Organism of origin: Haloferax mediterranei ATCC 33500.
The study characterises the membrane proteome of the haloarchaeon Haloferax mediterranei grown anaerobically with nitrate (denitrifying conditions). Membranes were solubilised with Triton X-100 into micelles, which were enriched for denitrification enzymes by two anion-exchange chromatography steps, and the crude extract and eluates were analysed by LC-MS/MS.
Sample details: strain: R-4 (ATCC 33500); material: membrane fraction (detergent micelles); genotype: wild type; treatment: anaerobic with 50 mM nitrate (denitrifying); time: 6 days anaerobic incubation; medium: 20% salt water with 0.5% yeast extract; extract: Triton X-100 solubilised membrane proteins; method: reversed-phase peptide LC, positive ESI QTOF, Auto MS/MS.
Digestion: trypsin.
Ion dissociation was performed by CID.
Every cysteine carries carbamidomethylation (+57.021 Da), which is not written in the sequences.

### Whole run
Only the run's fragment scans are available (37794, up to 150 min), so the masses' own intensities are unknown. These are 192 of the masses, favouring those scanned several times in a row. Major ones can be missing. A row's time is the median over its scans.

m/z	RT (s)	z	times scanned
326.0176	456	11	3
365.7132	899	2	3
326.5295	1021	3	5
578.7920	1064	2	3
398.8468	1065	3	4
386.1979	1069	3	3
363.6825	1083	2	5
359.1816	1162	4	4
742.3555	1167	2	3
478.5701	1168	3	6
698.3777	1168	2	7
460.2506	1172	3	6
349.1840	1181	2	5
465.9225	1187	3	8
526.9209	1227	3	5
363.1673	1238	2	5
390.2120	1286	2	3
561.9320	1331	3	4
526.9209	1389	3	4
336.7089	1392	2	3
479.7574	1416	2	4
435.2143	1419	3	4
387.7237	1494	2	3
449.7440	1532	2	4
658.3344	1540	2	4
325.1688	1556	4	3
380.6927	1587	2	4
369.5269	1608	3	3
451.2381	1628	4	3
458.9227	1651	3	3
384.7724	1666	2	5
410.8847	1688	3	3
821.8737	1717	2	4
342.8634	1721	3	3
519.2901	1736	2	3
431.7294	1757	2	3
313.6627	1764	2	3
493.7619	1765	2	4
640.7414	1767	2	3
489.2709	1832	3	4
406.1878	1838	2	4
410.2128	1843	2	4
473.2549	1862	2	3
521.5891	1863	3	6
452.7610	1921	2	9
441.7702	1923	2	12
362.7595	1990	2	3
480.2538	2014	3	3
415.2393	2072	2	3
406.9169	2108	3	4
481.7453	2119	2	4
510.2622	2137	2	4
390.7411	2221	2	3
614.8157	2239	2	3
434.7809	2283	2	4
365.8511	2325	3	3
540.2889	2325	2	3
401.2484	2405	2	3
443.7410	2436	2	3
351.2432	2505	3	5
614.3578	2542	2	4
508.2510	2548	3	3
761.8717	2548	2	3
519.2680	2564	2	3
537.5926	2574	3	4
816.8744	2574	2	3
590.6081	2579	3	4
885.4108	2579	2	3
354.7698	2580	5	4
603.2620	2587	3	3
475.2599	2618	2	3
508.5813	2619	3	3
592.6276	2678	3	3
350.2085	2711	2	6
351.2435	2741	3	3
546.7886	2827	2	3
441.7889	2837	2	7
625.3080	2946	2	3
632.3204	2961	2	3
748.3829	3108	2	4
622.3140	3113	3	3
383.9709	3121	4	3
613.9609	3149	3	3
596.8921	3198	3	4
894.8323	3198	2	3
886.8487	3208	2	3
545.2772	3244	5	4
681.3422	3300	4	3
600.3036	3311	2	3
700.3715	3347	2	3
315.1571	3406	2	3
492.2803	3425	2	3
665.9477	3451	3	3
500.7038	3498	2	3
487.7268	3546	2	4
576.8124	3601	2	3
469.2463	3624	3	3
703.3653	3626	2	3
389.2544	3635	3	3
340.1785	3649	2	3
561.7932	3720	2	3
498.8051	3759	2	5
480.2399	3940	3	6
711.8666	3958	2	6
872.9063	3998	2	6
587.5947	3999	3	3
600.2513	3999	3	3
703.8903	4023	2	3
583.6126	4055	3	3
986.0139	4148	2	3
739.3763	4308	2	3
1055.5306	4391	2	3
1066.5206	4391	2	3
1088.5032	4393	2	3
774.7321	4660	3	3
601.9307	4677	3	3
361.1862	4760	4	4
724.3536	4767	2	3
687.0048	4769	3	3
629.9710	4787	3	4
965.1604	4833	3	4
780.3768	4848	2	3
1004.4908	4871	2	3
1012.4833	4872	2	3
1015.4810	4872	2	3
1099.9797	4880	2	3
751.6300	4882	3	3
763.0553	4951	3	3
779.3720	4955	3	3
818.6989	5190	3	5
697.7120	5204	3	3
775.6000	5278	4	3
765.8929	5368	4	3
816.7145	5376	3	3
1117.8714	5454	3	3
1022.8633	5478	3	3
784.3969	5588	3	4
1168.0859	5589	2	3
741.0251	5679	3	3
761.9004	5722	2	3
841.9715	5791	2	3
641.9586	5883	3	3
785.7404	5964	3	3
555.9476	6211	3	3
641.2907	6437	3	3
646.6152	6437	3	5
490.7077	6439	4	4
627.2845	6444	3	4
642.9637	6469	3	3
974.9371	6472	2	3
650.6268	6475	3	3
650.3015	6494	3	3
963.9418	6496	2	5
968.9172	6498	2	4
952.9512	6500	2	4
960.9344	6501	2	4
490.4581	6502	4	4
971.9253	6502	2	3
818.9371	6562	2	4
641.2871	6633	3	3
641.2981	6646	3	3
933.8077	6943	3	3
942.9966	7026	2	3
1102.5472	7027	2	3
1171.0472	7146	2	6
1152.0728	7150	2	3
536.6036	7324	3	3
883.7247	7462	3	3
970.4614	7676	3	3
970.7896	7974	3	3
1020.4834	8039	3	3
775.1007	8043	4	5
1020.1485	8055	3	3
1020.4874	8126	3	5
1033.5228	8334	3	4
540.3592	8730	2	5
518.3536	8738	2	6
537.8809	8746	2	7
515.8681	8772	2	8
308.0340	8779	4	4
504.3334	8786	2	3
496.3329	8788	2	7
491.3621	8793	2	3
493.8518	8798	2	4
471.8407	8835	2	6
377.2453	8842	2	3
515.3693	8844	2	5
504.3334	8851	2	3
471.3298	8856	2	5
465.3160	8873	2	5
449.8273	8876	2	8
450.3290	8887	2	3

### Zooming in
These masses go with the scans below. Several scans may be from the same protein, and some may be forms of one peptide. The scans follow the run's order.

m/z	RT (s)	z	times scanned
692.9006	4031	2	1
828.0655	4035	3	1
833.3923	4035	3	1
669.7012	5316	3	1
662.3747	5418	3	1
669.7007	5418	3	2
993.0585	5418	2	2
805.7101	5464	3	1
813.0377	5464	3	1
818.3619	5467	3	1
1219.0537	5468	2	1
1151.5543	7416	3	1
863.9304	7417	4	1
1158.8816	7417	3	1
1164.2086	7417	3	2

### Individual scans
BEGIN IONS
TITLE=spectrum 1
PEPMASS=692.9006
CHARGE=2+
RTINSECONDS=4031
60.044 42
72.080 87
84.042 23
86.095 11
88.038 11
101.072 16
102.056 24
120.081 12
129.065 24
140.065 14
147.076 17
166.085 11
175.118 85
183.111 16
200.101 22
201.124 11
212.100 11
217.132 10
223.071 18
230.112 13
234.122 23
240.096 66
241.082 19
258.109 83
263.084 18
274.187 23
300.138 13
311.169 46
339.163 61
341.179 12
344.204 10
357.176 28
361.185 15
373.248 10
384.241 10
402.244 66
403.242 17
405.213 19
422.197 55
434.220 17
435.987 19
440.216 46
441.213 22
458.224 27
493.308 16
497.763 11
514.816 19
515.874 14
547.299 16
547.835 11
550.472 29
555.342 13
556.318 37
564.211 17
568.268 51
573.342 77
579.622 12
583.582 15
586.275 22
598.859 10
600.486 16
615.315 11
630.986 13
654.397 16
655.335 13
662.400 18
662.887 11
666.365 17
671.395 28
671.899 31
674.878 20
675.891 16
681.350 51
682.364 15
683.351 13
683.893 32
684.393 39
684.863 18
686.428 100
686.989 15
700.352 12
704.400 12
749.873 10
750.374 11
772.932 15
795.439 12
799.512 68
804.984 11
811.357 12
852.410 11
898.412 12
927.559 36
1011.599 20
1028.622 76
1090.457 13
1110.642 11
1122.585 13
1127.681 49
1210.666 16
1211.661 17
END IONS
Candidate: EQVTQLLK(carb)QVR
Confidence in the match: high
Protein: Elongation factor 1-alpha (tef1A, I3R1H3)
Annotated peaks: 175.118: y_1 | 274.187: y_2 | 402.244: y_3 | 573.342: y_4 | 686.428: y_5 | 799.512: y_6 | 927.559: y_7 | 1028.622: y_8 | 514.816: y_8++ | 1127.681: y_9 | 258.109: b_2 | 357.176: b_3 | 458.224: b_4 | 586.275: b_5 | 556.318: b_9++ | 1210.666: b_10 | 1011.599: y_8-NH3 | 1110.642: y_9-NH3 | 555.342: y_9-H2O++ | 240.096: b_2-H2O | 241.082: b_2-NH3 | 339.163: b_3-H2O | 440.216: b_4-H2O | 568.268: b_5-H2O | 681.350: b_6-H2O | 795.439: b_7-NH3 | 547.299: b_9-H2O++ | 102.056: a_1 | 230.112: a_2 | 683.893: p-H2O++ | 684.393: p-NH3++ | 183.111: int. VT-H2O | 201.124: int. VT | 72.080: Imm-V | 86.095: Imm-L/I | 101.072: Imm-Q | 1211.661: b_10 13C

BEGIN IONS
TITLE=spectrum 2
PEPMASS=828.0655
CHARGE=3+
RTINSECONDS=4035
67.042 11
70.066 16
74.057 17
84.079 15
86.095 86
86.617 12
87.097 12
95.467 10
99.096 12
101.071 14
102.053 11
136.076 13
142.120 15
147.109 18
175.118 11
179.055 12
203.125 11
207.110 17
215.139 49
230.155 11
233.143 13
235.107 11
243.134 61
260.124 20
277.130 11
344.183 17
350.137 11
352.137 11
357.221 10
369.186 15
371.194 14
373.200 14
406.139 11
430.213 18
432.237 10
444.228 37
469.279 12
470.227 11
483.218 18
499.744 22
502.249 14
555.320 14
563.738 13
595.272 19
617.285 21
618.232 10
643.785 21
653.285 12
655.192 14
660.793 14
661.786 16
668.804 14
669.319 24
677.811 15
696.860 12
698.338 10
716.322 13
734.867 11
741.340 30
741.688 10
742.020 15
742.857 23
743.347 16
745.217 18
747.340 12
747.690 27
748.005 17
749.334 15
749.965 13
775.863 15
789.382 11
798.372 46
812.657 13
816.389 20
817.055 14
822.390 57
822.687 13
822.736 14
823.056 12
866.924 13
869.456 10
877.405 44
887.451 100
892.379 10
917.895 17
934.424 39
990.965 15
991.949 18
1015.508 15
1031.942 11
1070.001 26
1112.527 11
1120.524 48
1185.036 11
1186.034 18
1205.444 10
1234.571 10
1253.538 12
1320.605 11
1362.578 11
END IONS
Candidate: not identified

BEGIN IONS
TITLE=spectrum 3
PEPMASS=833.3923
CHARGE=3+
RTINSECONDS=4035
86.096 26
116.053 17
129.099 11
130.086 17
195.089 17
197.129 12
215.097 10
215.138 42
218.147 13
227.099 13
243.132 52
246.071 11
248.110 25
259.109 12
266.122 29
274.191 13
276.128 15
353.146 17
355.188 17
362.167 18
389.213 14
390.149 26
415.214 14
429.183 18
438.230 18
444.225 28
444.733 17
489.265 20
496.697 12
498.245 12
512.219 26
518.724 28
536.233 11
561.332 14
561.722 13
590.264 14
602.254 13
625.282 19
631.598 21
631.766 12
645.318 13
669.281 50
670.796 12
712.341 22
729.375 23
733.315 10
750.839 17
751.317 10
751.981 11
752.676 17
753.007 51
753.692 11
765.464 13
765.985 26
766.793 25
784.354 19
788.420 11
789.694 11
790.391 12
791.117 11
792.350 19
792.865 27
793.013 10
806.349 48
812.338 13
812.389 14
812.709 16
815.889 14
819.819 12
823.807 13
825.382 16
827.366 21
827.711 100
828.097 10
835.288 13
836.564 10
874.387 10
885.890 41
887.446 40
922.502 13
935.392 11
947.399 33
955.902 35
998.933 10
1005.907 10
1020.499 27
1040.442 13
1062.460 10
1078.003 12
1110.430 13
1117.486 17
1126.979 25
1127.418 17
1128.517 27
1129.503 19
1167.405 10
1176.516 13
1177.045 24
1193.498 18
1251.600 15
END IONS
Candidate: IETGTLNPGDNVSFQPSDVGGEVK and a calcium ion in place of two protons (+37.947 Da), position not fixed by the fragments
Confidence in the match: low
Protein: Elongation factor 1-alpha (tef1A, I3R1H3), if the peptide is right
Annotated peaks: 489.265: y_5 | 790.391: y_8 | 887.446: y_9 | 444.225: y_9++ | 998.933: y_19++ | 1128.517: y_22++ | 752.676: y_22+++ | 243.132: b_2 | 729.375: b_7 | 130.086: y_1-NH3 | 415.214: y_4-NH3 | 712.341: b_7-NH3 | 215.138: a_2 | 827.366: p-H2O+++ | 827.711: p-NH3+++ | 86.096: Imm-L/I

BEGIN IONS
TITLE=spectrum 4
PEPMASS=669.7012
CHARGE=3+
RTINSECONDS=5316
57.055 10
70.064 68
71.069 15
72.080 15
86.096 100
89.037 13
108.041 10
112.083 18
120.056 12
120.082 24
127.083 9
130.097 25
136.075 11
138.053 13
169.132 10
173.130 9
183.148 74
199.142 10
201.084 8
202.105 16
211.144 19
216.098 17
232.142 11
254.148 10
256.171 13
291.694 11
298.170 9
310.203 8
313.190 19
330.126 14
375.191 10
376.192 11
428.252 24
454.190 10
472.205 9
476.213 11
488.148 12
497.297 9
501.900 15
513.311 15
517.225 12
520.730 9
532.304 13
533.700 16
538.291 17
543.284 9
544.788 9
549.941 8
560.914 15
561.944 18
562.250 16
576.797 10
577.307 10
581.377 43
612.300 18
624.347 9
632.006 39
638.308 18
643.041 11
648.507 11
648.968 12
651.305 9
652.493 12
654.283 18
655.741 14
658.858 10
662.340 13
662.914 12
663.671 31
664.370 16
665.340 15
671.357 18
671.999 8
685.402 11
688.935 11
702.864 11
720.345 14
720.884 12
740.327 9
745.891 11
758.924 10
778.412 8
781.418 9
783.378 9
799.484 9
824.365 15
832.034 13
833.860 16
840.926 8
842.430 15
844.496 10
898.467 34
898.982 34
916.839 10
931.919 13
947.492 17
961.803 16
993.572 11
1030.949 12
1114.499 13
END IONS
Candidate: unknown

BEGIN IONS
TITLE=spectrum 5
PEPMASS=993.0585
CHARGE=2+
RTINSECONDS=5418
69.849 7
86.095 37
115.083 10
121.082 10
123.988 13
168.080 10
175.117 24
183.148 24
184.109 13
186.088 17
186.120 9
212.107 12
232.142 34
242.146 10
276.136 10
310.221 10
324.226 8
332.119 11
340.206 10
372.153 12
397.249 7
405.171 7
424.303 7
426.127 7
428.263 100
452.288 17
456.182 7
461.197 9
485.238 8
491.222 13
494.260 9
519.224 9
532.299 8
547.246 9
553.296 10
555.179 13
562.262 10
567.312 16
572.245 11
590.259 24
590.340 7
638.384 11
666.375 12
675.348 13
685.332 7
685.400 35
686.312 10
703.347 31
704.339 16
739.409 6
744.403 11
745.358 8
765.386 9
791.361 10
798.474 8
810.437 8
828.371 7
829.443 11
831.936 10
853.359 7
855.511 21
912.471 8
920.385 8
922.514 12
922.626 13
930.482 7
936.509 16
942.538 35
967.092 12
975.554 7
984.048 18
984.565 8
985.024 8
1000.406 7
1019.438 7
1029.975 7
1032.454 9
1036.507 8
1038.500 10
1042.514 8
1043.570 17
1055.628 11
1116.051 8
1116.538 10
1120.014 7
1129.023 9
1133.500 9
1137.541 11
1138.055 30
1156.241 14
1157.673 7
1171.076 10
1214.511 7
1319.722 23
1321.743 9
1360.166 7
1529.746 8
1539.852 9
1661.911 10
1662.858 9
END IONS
Candidate: LPIQDVYTISGIGTVPVGR
Confidence in the match: low
Competing matches: IPIQDVYTISGIGTVPVGR (low)
Protein: Elongation factor 1-alpha (tef1A, I3R1H3)
Annotated peaks (top candidate): 175.117: y_1 | 232.142: y_2 | 428.263: y_4 | 685.400: y_7 | 798.474: y_8 | 855.511: y_9 | 942.538: y_10 | 1055.628: y_11 | 1319.722: y_13 | 1661.911: y_16 | 936.509: y_18++ | 324.226: b_3 | 452.288: b_4 | 567.312: b_5 | 666.375: b_6 | 829.443: b_7 | 930.482: b_8 | 1043.570: b_9 | 912.471: b_8-H2O | 1539.852: b_15-H2O | 183.148: a_2 | 638.384: a_6 | 984.048: p-H2O++ | 553.296: int. PIQDV | 86.095: Imm-L/I

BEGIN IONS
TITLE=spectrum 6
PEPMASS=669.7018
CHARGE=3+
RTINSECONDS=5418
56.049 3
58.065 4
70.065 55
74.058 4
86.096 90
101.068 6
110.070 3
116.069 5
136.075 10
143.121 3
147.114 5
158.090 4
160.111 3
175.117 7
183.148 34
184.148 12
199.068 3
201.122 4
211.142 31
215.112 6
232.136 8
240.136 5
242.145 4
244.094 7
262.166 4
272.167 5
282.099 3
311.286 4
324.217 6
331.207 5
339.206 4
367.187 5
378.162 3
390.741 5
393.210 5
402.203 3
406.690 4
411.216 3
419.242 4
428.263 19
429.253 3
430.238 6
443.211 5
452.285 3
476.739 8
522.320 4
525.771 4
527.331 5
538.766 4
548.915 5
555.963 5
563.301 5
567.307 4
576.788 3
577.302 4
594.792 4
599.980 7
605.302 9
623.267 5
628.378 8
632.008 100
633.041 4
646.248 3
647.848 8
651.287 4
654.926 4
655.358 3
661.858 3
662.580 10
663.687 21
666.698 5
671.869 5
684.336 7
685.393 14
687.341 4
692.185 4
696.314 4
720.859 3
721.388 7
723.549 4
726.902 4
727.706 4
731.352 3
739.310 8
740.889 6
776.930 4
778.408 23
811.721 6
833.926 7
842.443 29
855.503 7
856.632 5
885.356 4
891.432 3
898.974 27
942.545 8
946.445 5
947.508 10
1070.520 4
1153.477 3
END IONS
Candidate: LPIQDVYTISGIGTVPVGR with a sodium ion in place of a proton (+21.982 Da); the site is not settled
Confidence in the match: low
Competing matches: IPIQDVYTISGIGTVPVGR and a sodium ion in place of a proton (+21.982 Da), position not fixed by the fragments (low)
Protein: Elongation factor 1-alpha (tef1A, I3R1H3)
Annotated peaks (top candidate): 175.117: y_1 | 232.136: y_2 | 331.207: y_3 | 428.263: y_4 | 527.331: y_5 | 628.378: y_6 | 685.393: y_7 | 855.503: y_9 | 942.545: y_10 | 778.408: y_15++ | 842.443: y_16++ | 898.974: y_17++ | 947.508: y_18++ | 632.008: y_18+++ | 211.142: b_2 | 452.285: b_4 | 158.090: y_1-NH3 | 215.112: y_2-NH3 | 390.741: y_8-H2O++ | 833.926: y_16-NH3++ | 183.148: a_2 | 663.687: p-H2O+++ | 201.122: int. IS | 70.065: Imm-P | 86.096: Imm-L/I | 136.075: Imm-Y

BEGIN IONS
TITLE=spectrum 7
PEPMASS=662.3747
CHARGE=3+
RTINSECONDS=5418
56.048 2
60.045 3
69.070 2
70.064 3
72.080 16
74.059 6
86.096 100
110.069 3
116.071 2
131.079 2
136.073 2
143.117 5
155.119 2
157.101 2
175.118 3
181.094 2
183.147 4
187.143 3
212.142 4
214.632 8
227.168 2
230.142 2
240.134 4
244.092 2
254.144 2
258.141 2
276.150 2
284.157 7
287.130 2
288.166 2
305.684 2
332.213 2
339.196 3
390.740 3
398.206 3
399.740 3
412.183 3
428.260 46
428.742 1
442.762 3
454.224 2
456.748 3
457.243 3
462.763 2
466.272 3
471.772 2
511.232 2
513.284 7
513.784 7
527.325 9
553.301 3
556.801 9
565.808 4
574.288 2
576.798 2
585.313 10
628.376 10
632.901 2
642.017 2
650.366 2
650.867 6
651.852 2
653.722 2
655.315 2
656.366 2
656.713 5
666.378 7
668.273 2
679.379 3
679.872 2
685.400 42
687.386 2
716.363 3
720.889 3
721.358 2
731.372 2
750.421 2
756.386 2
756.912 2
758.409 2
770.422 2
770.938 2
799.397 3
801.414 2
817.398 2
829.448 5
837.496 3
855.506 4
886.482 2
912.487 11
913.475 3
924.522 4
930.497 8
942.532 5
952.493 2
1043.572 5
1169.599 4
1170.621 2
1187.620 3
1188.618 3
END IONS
Candidate: LPIQDVYTISGIGTVPVGR
Confidence in the match: low
Competing matches: IPIQDVYTISGIGTVPVGR (low)
Protein: Elongation factor 1-alpha (tef1A, I3R1H3)
Annotated peaks (top candidate): 175.118: y_1 | 428.260: y_4 | 214.632: y_4++ | 527.325: y_5 | 628.376: y_6 | 685.400: y_7 | 399.740: y_8++ | 855.506: y_9 | 942.532: y_10 | 471.772: y_10++ | 666.378: b_6 | 829.448: b_7 | 930.497: b_8 | 1043.572: b_9 | 1187.620: b_11 | 305.684: y_6-H2O++ | 390.740: y_8-H2O++ | 837.496: y_9-H2O | 924.522: y_10-H2O | 462.763: y_10-H2O++ | 651.852: y_13-NH3++ | 758.409: y_15-H2O++ | 912.487: b_8-H2O | 913.475: b_8-NH3 | 1169.599: b_11-H2O | 1170.621: b_11-NH3 | 183.147: a_2 | 656.366: p-H2O+++ | 244.092: int. QD | 716.363: int. PIQDVY | 60.045: Imm-S | 70.064: Imm-P | 72.080: Imm-V | 74.059: Imm-T | 86.096: Imm-L/I | 136.073: Imm-Y | 1188.618: b_11 13C

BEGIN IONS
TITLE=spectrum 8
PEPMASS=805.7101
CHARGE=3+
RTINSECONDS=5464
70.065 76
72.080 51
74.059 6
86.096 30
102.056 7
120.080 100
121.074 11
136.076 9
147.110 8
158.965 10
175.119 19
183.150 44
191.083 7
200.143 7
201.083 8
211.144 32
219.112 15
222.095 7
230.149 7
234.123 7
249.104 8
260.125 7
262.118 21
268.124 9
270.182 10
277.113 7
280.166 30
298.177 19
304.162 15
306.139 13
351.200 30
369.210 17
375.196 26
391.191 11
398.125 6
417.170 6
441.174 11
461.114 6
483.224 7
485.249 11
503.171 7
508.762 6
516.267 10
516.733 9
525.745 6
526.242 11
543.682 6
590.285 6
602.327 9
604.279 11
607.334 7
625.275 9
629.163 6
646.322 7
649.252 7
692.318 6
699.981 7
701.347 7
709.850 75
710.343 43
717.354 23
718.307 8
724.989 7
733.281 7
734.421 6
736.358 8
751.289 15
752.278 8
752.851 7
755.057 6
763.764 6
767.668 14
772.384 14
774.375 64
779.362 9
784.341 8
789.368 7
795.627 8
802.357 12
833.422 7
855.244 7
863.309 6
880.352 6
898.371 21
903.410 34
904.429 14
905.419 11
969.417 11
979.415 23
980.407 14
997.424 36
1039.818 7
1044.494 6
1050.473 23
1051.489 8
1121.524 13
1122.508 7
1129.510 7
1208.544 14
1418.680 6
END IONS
Candidate: FNSDDATFVPISAFEGDNIAER
Confidence in the match: very high
Protein: Elongation factor 1-alpha (tef1A, I3R1H3)
Annotated peaks: 175.119: y_1 | 304.162: y_2 | 375.196: y_3 | 602.327: y_5 | 717.354: y_6 | 774.375: y_7 | 903.410: y_8 | 1050.473: y_9 | 525.745: y_9++ | 1121.524: y_10 | 1208.544: y_11 | 1418.680: y_13 | 709.850: y_13++ | 262.118: b_2 | 751.289: b_7 | 898.371: b_8 | 997.424: b_9 | 516.733: y_9-H2O++ | 701.347: y_13-NH3++ | 733.281: b_7-H2O | 880.352: b_8-H2O | 979.415: b_9-H2O | 980.407: b_9-NH3 | 234.123: a_2 | 183.150: int. PI-CO | 211.144: int. PI | 219.112: int. AF | 280.166: int. PIS-H2O | 298.177: int. PIS | 70.065: Imm-P | 72.080: Imm-V | 74.059: Imm-T | 86.096: Imm-L/I | 102.056: Imm-E | 120.080: Imm-F

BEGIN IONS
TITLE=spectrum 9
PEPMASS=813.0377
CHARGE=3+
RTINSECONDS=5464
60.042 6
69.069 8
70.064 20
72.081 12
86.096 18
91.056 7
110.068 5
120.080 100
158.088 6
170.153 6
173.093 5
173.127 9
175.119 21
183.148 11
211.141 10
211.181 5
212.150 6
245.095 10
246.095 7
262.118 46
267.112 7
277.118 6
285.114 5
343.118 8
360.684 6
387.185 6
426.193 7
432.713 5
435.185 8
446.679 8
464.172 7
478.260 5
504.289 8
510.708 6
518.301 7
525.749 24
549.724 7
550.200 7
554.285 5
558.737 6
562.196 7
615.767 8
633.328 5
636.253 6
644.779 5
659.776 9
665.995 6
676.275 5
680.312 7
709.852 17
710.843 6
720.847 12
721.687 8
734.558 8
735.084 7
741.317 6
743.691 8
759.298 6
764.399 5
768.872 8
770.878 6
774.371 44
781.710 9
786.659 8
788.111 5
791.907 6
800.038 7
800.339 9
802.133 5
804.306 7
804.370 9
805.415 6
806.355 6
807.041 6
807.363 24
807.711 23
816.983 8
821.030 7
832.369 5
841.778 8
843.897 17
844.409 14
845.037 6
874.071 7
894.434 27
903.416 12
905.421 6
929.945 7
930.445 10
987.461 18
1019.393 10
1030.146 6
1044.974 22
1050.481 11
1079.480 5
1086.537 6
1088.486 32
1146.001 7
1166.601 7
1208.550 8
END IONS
Candidate: unknown

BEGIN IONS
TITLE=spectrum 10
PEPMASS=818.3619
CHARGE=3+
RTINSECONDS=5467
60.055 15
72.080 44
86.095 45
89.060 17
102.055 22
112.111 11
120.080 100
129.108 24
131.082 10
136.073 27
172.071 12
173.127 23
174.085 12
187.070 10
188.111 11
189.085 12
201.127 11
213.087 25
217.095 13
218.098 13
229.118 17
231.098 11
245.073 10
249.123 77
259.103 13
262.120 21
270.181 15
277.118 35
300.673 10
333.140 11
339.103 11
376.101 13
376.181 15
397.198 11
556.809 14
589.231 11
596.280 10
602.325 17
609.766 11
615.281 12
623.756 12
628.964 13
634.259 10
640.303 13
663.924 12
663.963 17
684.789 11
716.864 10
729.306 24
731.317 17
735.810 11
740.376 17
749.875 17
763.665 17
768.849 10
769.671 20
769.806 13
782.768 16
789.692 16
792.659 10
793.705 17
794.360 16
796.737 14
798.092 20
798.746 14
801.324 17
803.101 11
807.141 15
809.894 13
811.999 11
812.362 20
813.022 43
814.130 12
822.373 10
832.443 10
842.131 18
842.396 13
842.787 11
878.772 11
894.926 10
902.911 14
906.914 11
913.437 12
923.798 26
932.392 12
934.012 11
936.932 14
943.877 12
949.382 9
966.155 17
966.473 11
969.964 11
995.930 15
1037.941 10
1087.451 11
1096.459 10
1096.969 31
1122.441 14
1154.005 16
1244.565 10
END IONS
Candidate: unknown

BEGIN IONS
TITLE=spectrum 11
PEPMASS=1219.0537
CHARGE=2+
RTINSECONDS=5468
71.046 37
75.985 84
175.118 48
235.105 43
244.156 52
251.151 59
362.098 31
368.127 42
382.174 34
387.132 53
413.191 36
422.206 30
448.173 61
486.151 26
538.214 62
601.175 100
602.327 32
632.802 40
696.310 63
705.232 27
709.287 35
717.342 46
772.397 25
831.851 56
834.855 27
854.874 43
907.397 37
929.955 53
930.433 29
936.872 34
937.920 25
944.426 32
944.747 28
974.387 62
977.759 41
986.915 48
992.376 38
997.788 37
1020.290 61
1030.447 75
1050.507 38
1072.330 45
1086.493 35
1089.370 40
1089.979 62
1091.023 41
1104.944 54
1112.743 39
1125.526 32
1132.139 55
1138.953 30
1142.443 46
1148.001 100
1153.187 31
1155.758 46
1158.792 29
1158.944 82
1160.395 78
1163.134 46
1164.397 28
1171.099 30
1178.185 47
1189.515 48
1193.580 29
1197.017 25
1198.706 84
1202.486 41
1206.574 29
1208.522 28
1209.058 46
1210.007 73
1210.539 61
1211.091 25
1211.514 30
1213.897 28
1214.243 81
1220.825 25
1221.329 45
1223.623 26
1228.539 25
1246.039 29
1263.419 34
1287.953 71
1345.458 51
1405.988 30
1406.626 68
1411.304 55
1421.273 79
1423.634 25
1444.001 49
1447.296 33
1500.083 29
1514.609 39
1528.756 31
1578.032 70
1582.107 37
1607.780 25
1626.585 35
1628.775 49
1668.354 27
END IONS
Candidate: FNSDDATFVPISAFEGDNIAER and a sodium ion in place of a proton (+21.982 Da), position not fixed by the fragments
Confidence in the match: low
Protein: Elongation factor 1-alpha (tef1A, I3R1H3), if the peptide is right
Annotated peaks: 175.118: y_1 | 602.327: y_5 | 717.342: y_6 | 1208.522: y_11 | 486.151: b_4 | 601.175: b_5 | 1211.514: b_11-H2O | 1210.007: p-H2O++ | 1210.539: p-NH3++

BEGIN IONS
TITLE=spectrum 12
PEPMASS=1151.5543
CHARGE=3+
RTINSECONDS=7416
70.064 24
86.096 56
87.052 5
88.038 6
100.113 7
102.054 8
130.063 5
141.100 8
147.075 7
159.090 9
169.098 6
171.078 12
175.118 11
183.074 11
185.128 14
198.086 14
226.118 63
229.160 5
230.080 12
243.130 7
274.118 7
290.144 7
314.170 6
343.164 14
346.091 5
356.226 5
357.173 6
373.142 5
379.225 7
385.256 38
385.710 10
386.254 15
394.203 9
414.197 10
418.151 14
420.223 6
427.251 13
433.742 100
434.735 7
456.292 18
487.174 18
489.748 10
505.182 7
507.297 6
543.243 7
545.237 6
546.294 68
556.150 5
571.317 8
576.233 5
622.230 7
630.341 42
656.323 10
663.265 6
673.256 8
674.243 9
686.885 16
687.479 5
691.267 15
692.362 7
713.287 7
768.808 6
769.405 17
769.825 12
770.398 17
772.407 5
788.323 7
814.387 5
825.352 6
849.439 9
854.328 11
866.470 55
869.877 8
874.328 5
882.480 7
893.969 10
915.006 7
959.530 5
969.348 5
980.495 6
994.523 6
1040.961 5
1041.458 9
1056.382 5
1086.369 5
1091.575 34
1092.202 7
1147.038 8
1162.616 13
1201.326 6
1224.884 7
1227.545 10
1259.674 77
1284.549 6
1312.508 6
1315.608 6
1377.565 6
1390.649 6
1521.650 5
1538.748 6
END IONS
Candidate: SDNTSWYDDDILLEALNDLPAPQPPTDAPLR
Confidence in the match: very high
Protein: Elongation factor 1-alpha (tef1A, I3R1H3)
Annotated peaks: 175.118: y_1 | 385.256: y_3 | 456.292: y_4 | 571.317: y_5 | 866.470: y_8 | 433.742: y_8++ | 994.523: y_9 | 1091.575: y_10 | 546.294: y_10++ | 1162.616: y_11 | 1259.674: y_12 | 630.341: y_12++ | 686.885: y_13++ | 418.151: b_4 | 505.182: b_5 | 691.267: b_6 | 854.328: b_7 | 969.348: b_8 | 1312.508: b_11 | 849.439: y_8-NH3 | 487.174: b_5-H2O | 673.256: b_6-H2O | 674.243: b_6-NH3 | 1521.650: b_13-NH3 | 169.098: int. PA | 185.128: int. AL | 226.118: int. PQ | 274.118: int. SW | 314.170: int. LEA | 414.197: int. ALND | 420.223: int. PQPP | 427.251: int. LLEA | 70.064: Imm-P | 86.096: Imm-L/I | 88.038: Imm-D | 102.054: Imm-E | 159.090: Imm-W

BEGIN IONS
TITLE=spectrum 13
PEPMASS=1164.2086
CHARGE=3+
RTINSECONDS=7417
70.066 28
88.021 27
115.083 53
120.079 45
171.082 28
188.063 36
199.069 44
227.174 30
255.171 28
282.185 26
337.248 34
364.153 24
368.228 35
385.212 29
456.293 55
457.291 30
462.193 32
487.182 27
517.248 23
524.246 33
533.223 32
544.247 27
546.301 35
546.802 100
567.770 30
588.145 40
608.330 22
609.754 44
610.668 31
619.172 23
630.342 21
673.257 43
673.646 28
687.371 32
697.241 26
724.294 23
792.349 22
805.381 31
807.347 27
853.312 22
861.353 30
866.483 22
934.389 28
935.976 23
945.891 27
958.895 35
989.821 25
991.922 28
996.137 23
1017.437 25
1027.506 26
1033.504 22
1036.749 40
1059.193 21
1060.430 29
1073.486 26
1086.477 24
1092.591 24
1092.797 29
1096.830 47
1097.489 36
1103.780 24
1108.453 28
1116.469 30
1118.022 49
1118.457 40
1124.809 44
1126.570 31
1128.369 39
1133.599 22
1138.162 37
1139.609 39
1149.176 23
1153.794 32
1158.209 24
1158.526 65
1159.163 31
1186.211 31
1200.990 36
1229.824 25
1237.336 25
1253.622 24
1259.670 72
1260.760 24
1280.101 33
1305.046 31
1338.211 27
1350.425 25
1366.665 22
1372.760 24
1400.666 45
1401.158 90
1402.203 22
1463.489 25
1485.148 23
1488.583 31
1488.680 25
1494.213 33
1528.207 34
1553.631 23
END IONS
Candidate: SDNTSWYDDDILLEALNDLPAPQPPTDAPLR + a calcium ion in place of two protons (+37.947 Da) (site open)
Confidence in the match: low
Protein: Elongation factor 1-alpha (tef1A, I3R1H3), if the peptide is right
Annotated peaks: 456.293: y_4 | 385.212: y_7++ | 866.483: y_8 | 546.301: y_10++ | 1259.670: y_12 | 630.342: y_12++ | 1372.760: y_13 | 1400.666: y_25++ | 1237.336: b_10 | 1350.425: b_11 | 368.228: y_3-NH3 | 1528.207: y_27-H2O++ | 487.182: b_5-H2O | 673.257: b_6-H2O | 1158.209: p-H2O+++ | 1158.526: p-NH3+++ | 70.066: Imm-P | 1401.158: y_25++ 13C

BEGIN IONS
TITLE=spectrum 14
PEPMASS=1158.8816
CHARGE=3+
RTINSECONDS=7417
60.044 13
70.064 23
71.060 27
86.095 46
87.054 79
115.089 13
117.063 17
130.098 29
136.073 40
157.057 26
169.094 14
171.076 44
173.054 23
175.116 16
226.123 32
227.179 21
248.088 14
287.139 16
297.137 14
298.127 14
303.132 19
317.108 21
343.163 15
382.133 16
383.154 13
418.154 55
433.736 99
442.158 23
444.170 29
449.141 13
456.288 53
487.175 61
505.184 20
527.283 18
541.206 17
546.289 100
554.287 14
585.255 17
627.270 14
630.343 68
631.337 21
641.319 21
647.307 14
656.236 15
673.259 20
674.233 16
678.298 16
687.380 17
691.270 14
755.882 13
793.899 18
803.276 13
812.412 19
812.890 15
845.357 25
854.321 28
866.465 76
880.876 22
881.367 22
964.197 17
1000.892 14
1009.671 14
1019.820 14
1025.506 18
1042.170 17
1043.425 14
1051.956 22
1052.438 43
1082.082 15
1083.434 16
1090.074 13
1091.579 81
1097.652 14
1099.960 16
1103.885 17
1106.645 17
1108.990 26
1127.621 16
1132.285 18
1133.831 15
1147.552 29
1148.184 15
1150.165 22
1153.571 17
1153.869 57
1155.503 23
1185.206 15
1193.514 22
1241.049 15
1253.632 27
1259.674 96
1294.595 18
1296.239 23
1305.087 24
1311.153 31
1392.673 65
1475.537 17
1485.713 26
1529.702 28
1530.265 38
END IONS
Candidate: SDNTSWYDDDILLEALNDLPAPQPPTDAPLR plus a sodium ion in place of a proton (+21.982 Da), site not determined
Confidence in the match: low
Protein: Elongation factor 1-alpha (tef1A, I3R1H3), if the peptide is right
Annotated peaks: 175.116: y_1 | 456.288: y_4 | 866.465: y_8 | 433.736: y_8++ | 1091.579: y_10 | 546.289: y_10++ | 1259.674: y_12 | 630.343: y_12++ | 1127.621: y_21++ | 1253.632: y_23++ | 1311.153: y_24++ | 1392.673: y_25++ | 1485.713: y_26++ | 317.108: b_3 | 418.154: b_4 | 505.184: b_5 | 691.270: b_6 | 854.321: b_7 | 554.287: y_5-NH3 | 487.175: b_5-H2O | 673.259: b_6-H2O | 674.233: b_6-NH3 | 60.044: a_1 | 169.094: int. PA | 70.064: Imm-P | 86.095: Imm-L/I | 87.054: Imm-N | 136.073: Imm-Y

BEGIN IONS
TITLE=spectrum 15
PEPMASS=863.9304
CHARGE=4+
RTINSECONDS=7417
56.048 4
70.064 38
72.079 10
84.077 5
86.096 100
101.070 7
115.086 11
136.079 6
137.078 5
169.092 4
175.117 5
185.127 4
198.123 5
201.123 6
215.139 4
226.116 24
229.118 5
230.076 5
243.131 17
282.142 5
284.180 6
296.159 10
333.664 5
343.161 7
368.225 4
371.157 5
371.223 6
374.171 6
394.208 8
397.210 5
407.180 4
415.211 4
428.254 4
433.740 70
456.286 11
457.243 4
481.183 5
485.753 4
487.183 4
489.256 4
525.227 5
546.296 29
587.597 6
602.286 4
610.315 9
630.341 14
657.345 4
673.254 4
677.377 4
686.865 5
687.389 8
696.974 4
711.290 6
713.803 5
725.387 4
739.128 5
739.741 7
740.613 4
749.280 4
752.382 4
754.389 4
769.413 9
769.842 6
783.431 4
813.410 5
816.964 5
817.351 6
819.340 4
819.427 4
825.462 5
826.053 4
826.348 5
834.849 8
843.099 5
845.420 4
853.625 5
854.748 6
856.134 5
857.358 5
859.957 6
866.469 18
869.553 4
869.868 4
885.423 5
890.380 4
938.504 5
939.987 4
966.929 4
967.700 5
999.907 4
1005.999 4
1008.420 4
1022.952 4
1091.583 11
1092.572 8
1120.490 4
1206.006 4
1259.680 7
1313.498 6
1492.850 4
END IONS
The same neutral mass as scan 12, in a different charge state and at about the same time. Shared peaks include scan 12's y_1, y_4, y_8, y_8++, y_10, y_10++, y_12 and y_12++.
Candidate: SDNTSWYDDDILLEALNDLPAPQPPTDAPLR
Confidence in the match: low
Protein: Elongation factor 1-alpha (tef1A, I3R1H3), if the peptide is right
Annotated peaks: 175.117: y_1 | 456.286: y_4 | 769.413: y_7 | 866.469: y_8 | 433.740: y_8++ | 1091.583: y_10 | 546.296: y_10++ | 1259.680: y_12 | 630.341: y_12++ | 368.225: y_3-NH3 | 752.382: y_7-NH3 | 489.256: y_9-NH3++ | 487.183: b_5-H2O | 673.254: b_6-H2O | 185.127: int. AL | 198.123: int. PQ-CO | 201.123: int. DI-CO | 226.116: int. PQ | 229.118: int. DI | 230.076: int. DN | 296.159: int. PPT | 343.161: int. LND | 394.208: int. PAPQ | 397.210: int. DLPA | 70.064: Imm-P | 86.096: Imm-L/I | 101.070: Imm-Q

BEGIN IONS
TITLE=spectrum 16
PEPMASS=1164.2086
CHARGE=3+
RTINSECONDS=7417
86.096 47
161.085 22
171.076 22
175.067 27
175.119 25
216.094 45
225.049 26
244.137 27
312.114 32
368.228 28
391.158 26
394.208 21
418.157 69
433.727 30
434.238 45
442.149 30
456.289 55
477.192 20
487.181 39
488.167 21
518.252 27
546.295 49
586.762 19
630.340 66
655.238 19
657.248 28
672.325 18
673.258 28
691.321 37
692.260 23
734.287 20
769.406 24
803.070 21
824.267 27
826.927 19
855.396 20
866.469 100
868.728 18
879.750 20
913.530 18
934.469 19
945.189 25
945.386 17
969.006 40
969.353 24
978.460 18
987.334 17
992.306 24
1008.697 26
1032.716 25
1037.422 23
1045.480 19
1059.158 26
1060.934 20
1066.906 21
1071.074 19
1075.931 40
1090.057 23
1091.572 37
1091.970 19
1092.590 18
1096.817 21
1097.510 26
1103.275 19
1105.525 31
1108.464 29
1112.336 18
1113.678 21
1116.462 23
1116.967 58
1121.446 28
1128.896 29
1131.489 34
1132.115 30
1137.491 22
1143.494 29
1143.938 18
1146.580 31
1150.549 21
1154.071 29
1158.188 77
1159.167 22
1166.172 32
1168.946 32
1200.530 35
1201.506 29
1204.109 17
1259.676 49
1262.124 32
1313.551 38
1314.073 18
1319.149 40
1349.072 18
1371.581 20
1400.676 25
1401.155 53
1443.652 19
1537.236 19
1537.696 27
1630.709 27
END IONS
Candidate: SDNTSWYDDDILLEALNDLPAPQPPTDAPLR, carrying a calcium ion in place of two protons (+37.947 Da) at an undetermined site
Confidence in the match: low
Protein: Elongation factor 1-alpha (tef1A, I3R1H3), if the peptide is right
Annotated peaks: 175.119: y_1 | 456.289: y_4 | 769.406: y_7 | 866.469: y_8 | 1091.572: y_10 | 546.295: y_10++ | 1259.676: y_12 | 630.340: y_12++ | 1090.057: y_20++ | 1146.580: y_21++ | 1204.109: y_22++ | 1319.149: y_24++ | 1400.676: y_25++ | 1537.236: y_27++ | 418.157: b_4 | 969.353: b_8 | 368.228: y_3-NH3 | 487.181: b_5-H2O | 488.167: b_5-NH3 | 673.258: b_6-H2O | 1158.188: p-H2O+++ | 394.208: int. PAPQ | 86.096: Imm-L/I

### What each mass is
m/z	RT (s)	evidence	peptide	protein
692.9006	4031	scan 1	EQVTQLLK(carb)QVR	tef1A
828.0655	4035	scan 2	unassigned	-
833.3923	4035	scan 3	IETGTLNPGDNVSFQPSDVGGEVK with a calcium ion in place of two protons (+37.947 Da) (unlocalised) (only a guess)	tef1A, if the peptide is right
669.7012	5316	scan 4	unassigned	-
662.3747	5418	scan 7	LPIQDVYTISGIGTVPVGR (I or L uncertain)	tef1A
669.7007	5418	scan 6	LPIQDVYTISGIGTVPVGR, carrying a sodium ion in place of a proton (+21.982 Da) at an undetermined site (I or L uncertain)	tef1A
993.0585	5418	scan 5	LPIQDVYTISGIGTVPVGR (I or L uncertain)	tef1A
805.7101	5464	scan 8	FNSDDATFVPISAFEGDNIAER	tef1A
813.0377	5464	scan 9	unassigned	-
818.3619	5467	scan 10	unassigned	-
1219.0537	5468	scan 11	FNSDDATFVPISAFEGDNIAER + a sodium ion in place of a proton (+21.982 Da) (site open) (only a guess)	tef1A, if the peptide is right
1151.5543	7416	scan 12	SDNTSWYDDDILLEALNDLPAPQPPTDAPLR	tef1A
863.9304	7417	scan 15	SDNTSWYDDDILLEALNDLPAPQPPTDAPLR (uncertain)	tef1A, if the peptide is right
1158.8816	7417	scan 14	SDNTSWYDDDILLEALNDLPAPQPPTDAPLR, carrying a sodium ion in place of a proton (+21.982 Da) at an undetermined site (only a guess)	tef1A, if the peptide is right
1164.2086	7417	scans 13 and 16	SDNTSWYDDDILLEALNDLPAPQPPTDAPLR with a calcium ion in place of two protons (+37.947 Da) (unlocalised) (only a guess)	tef1A, if the peptide is right

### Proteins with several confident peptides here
- Scans 1, 5, 6, 7, 8 and 12: 4 peptides of Elongation factor 1-alpha (tef1A, I3R1H3). These scans cover residues 162-244 of its 421 residues. Scans 3, 11, 13, 14, 15 and 16 may belong here too.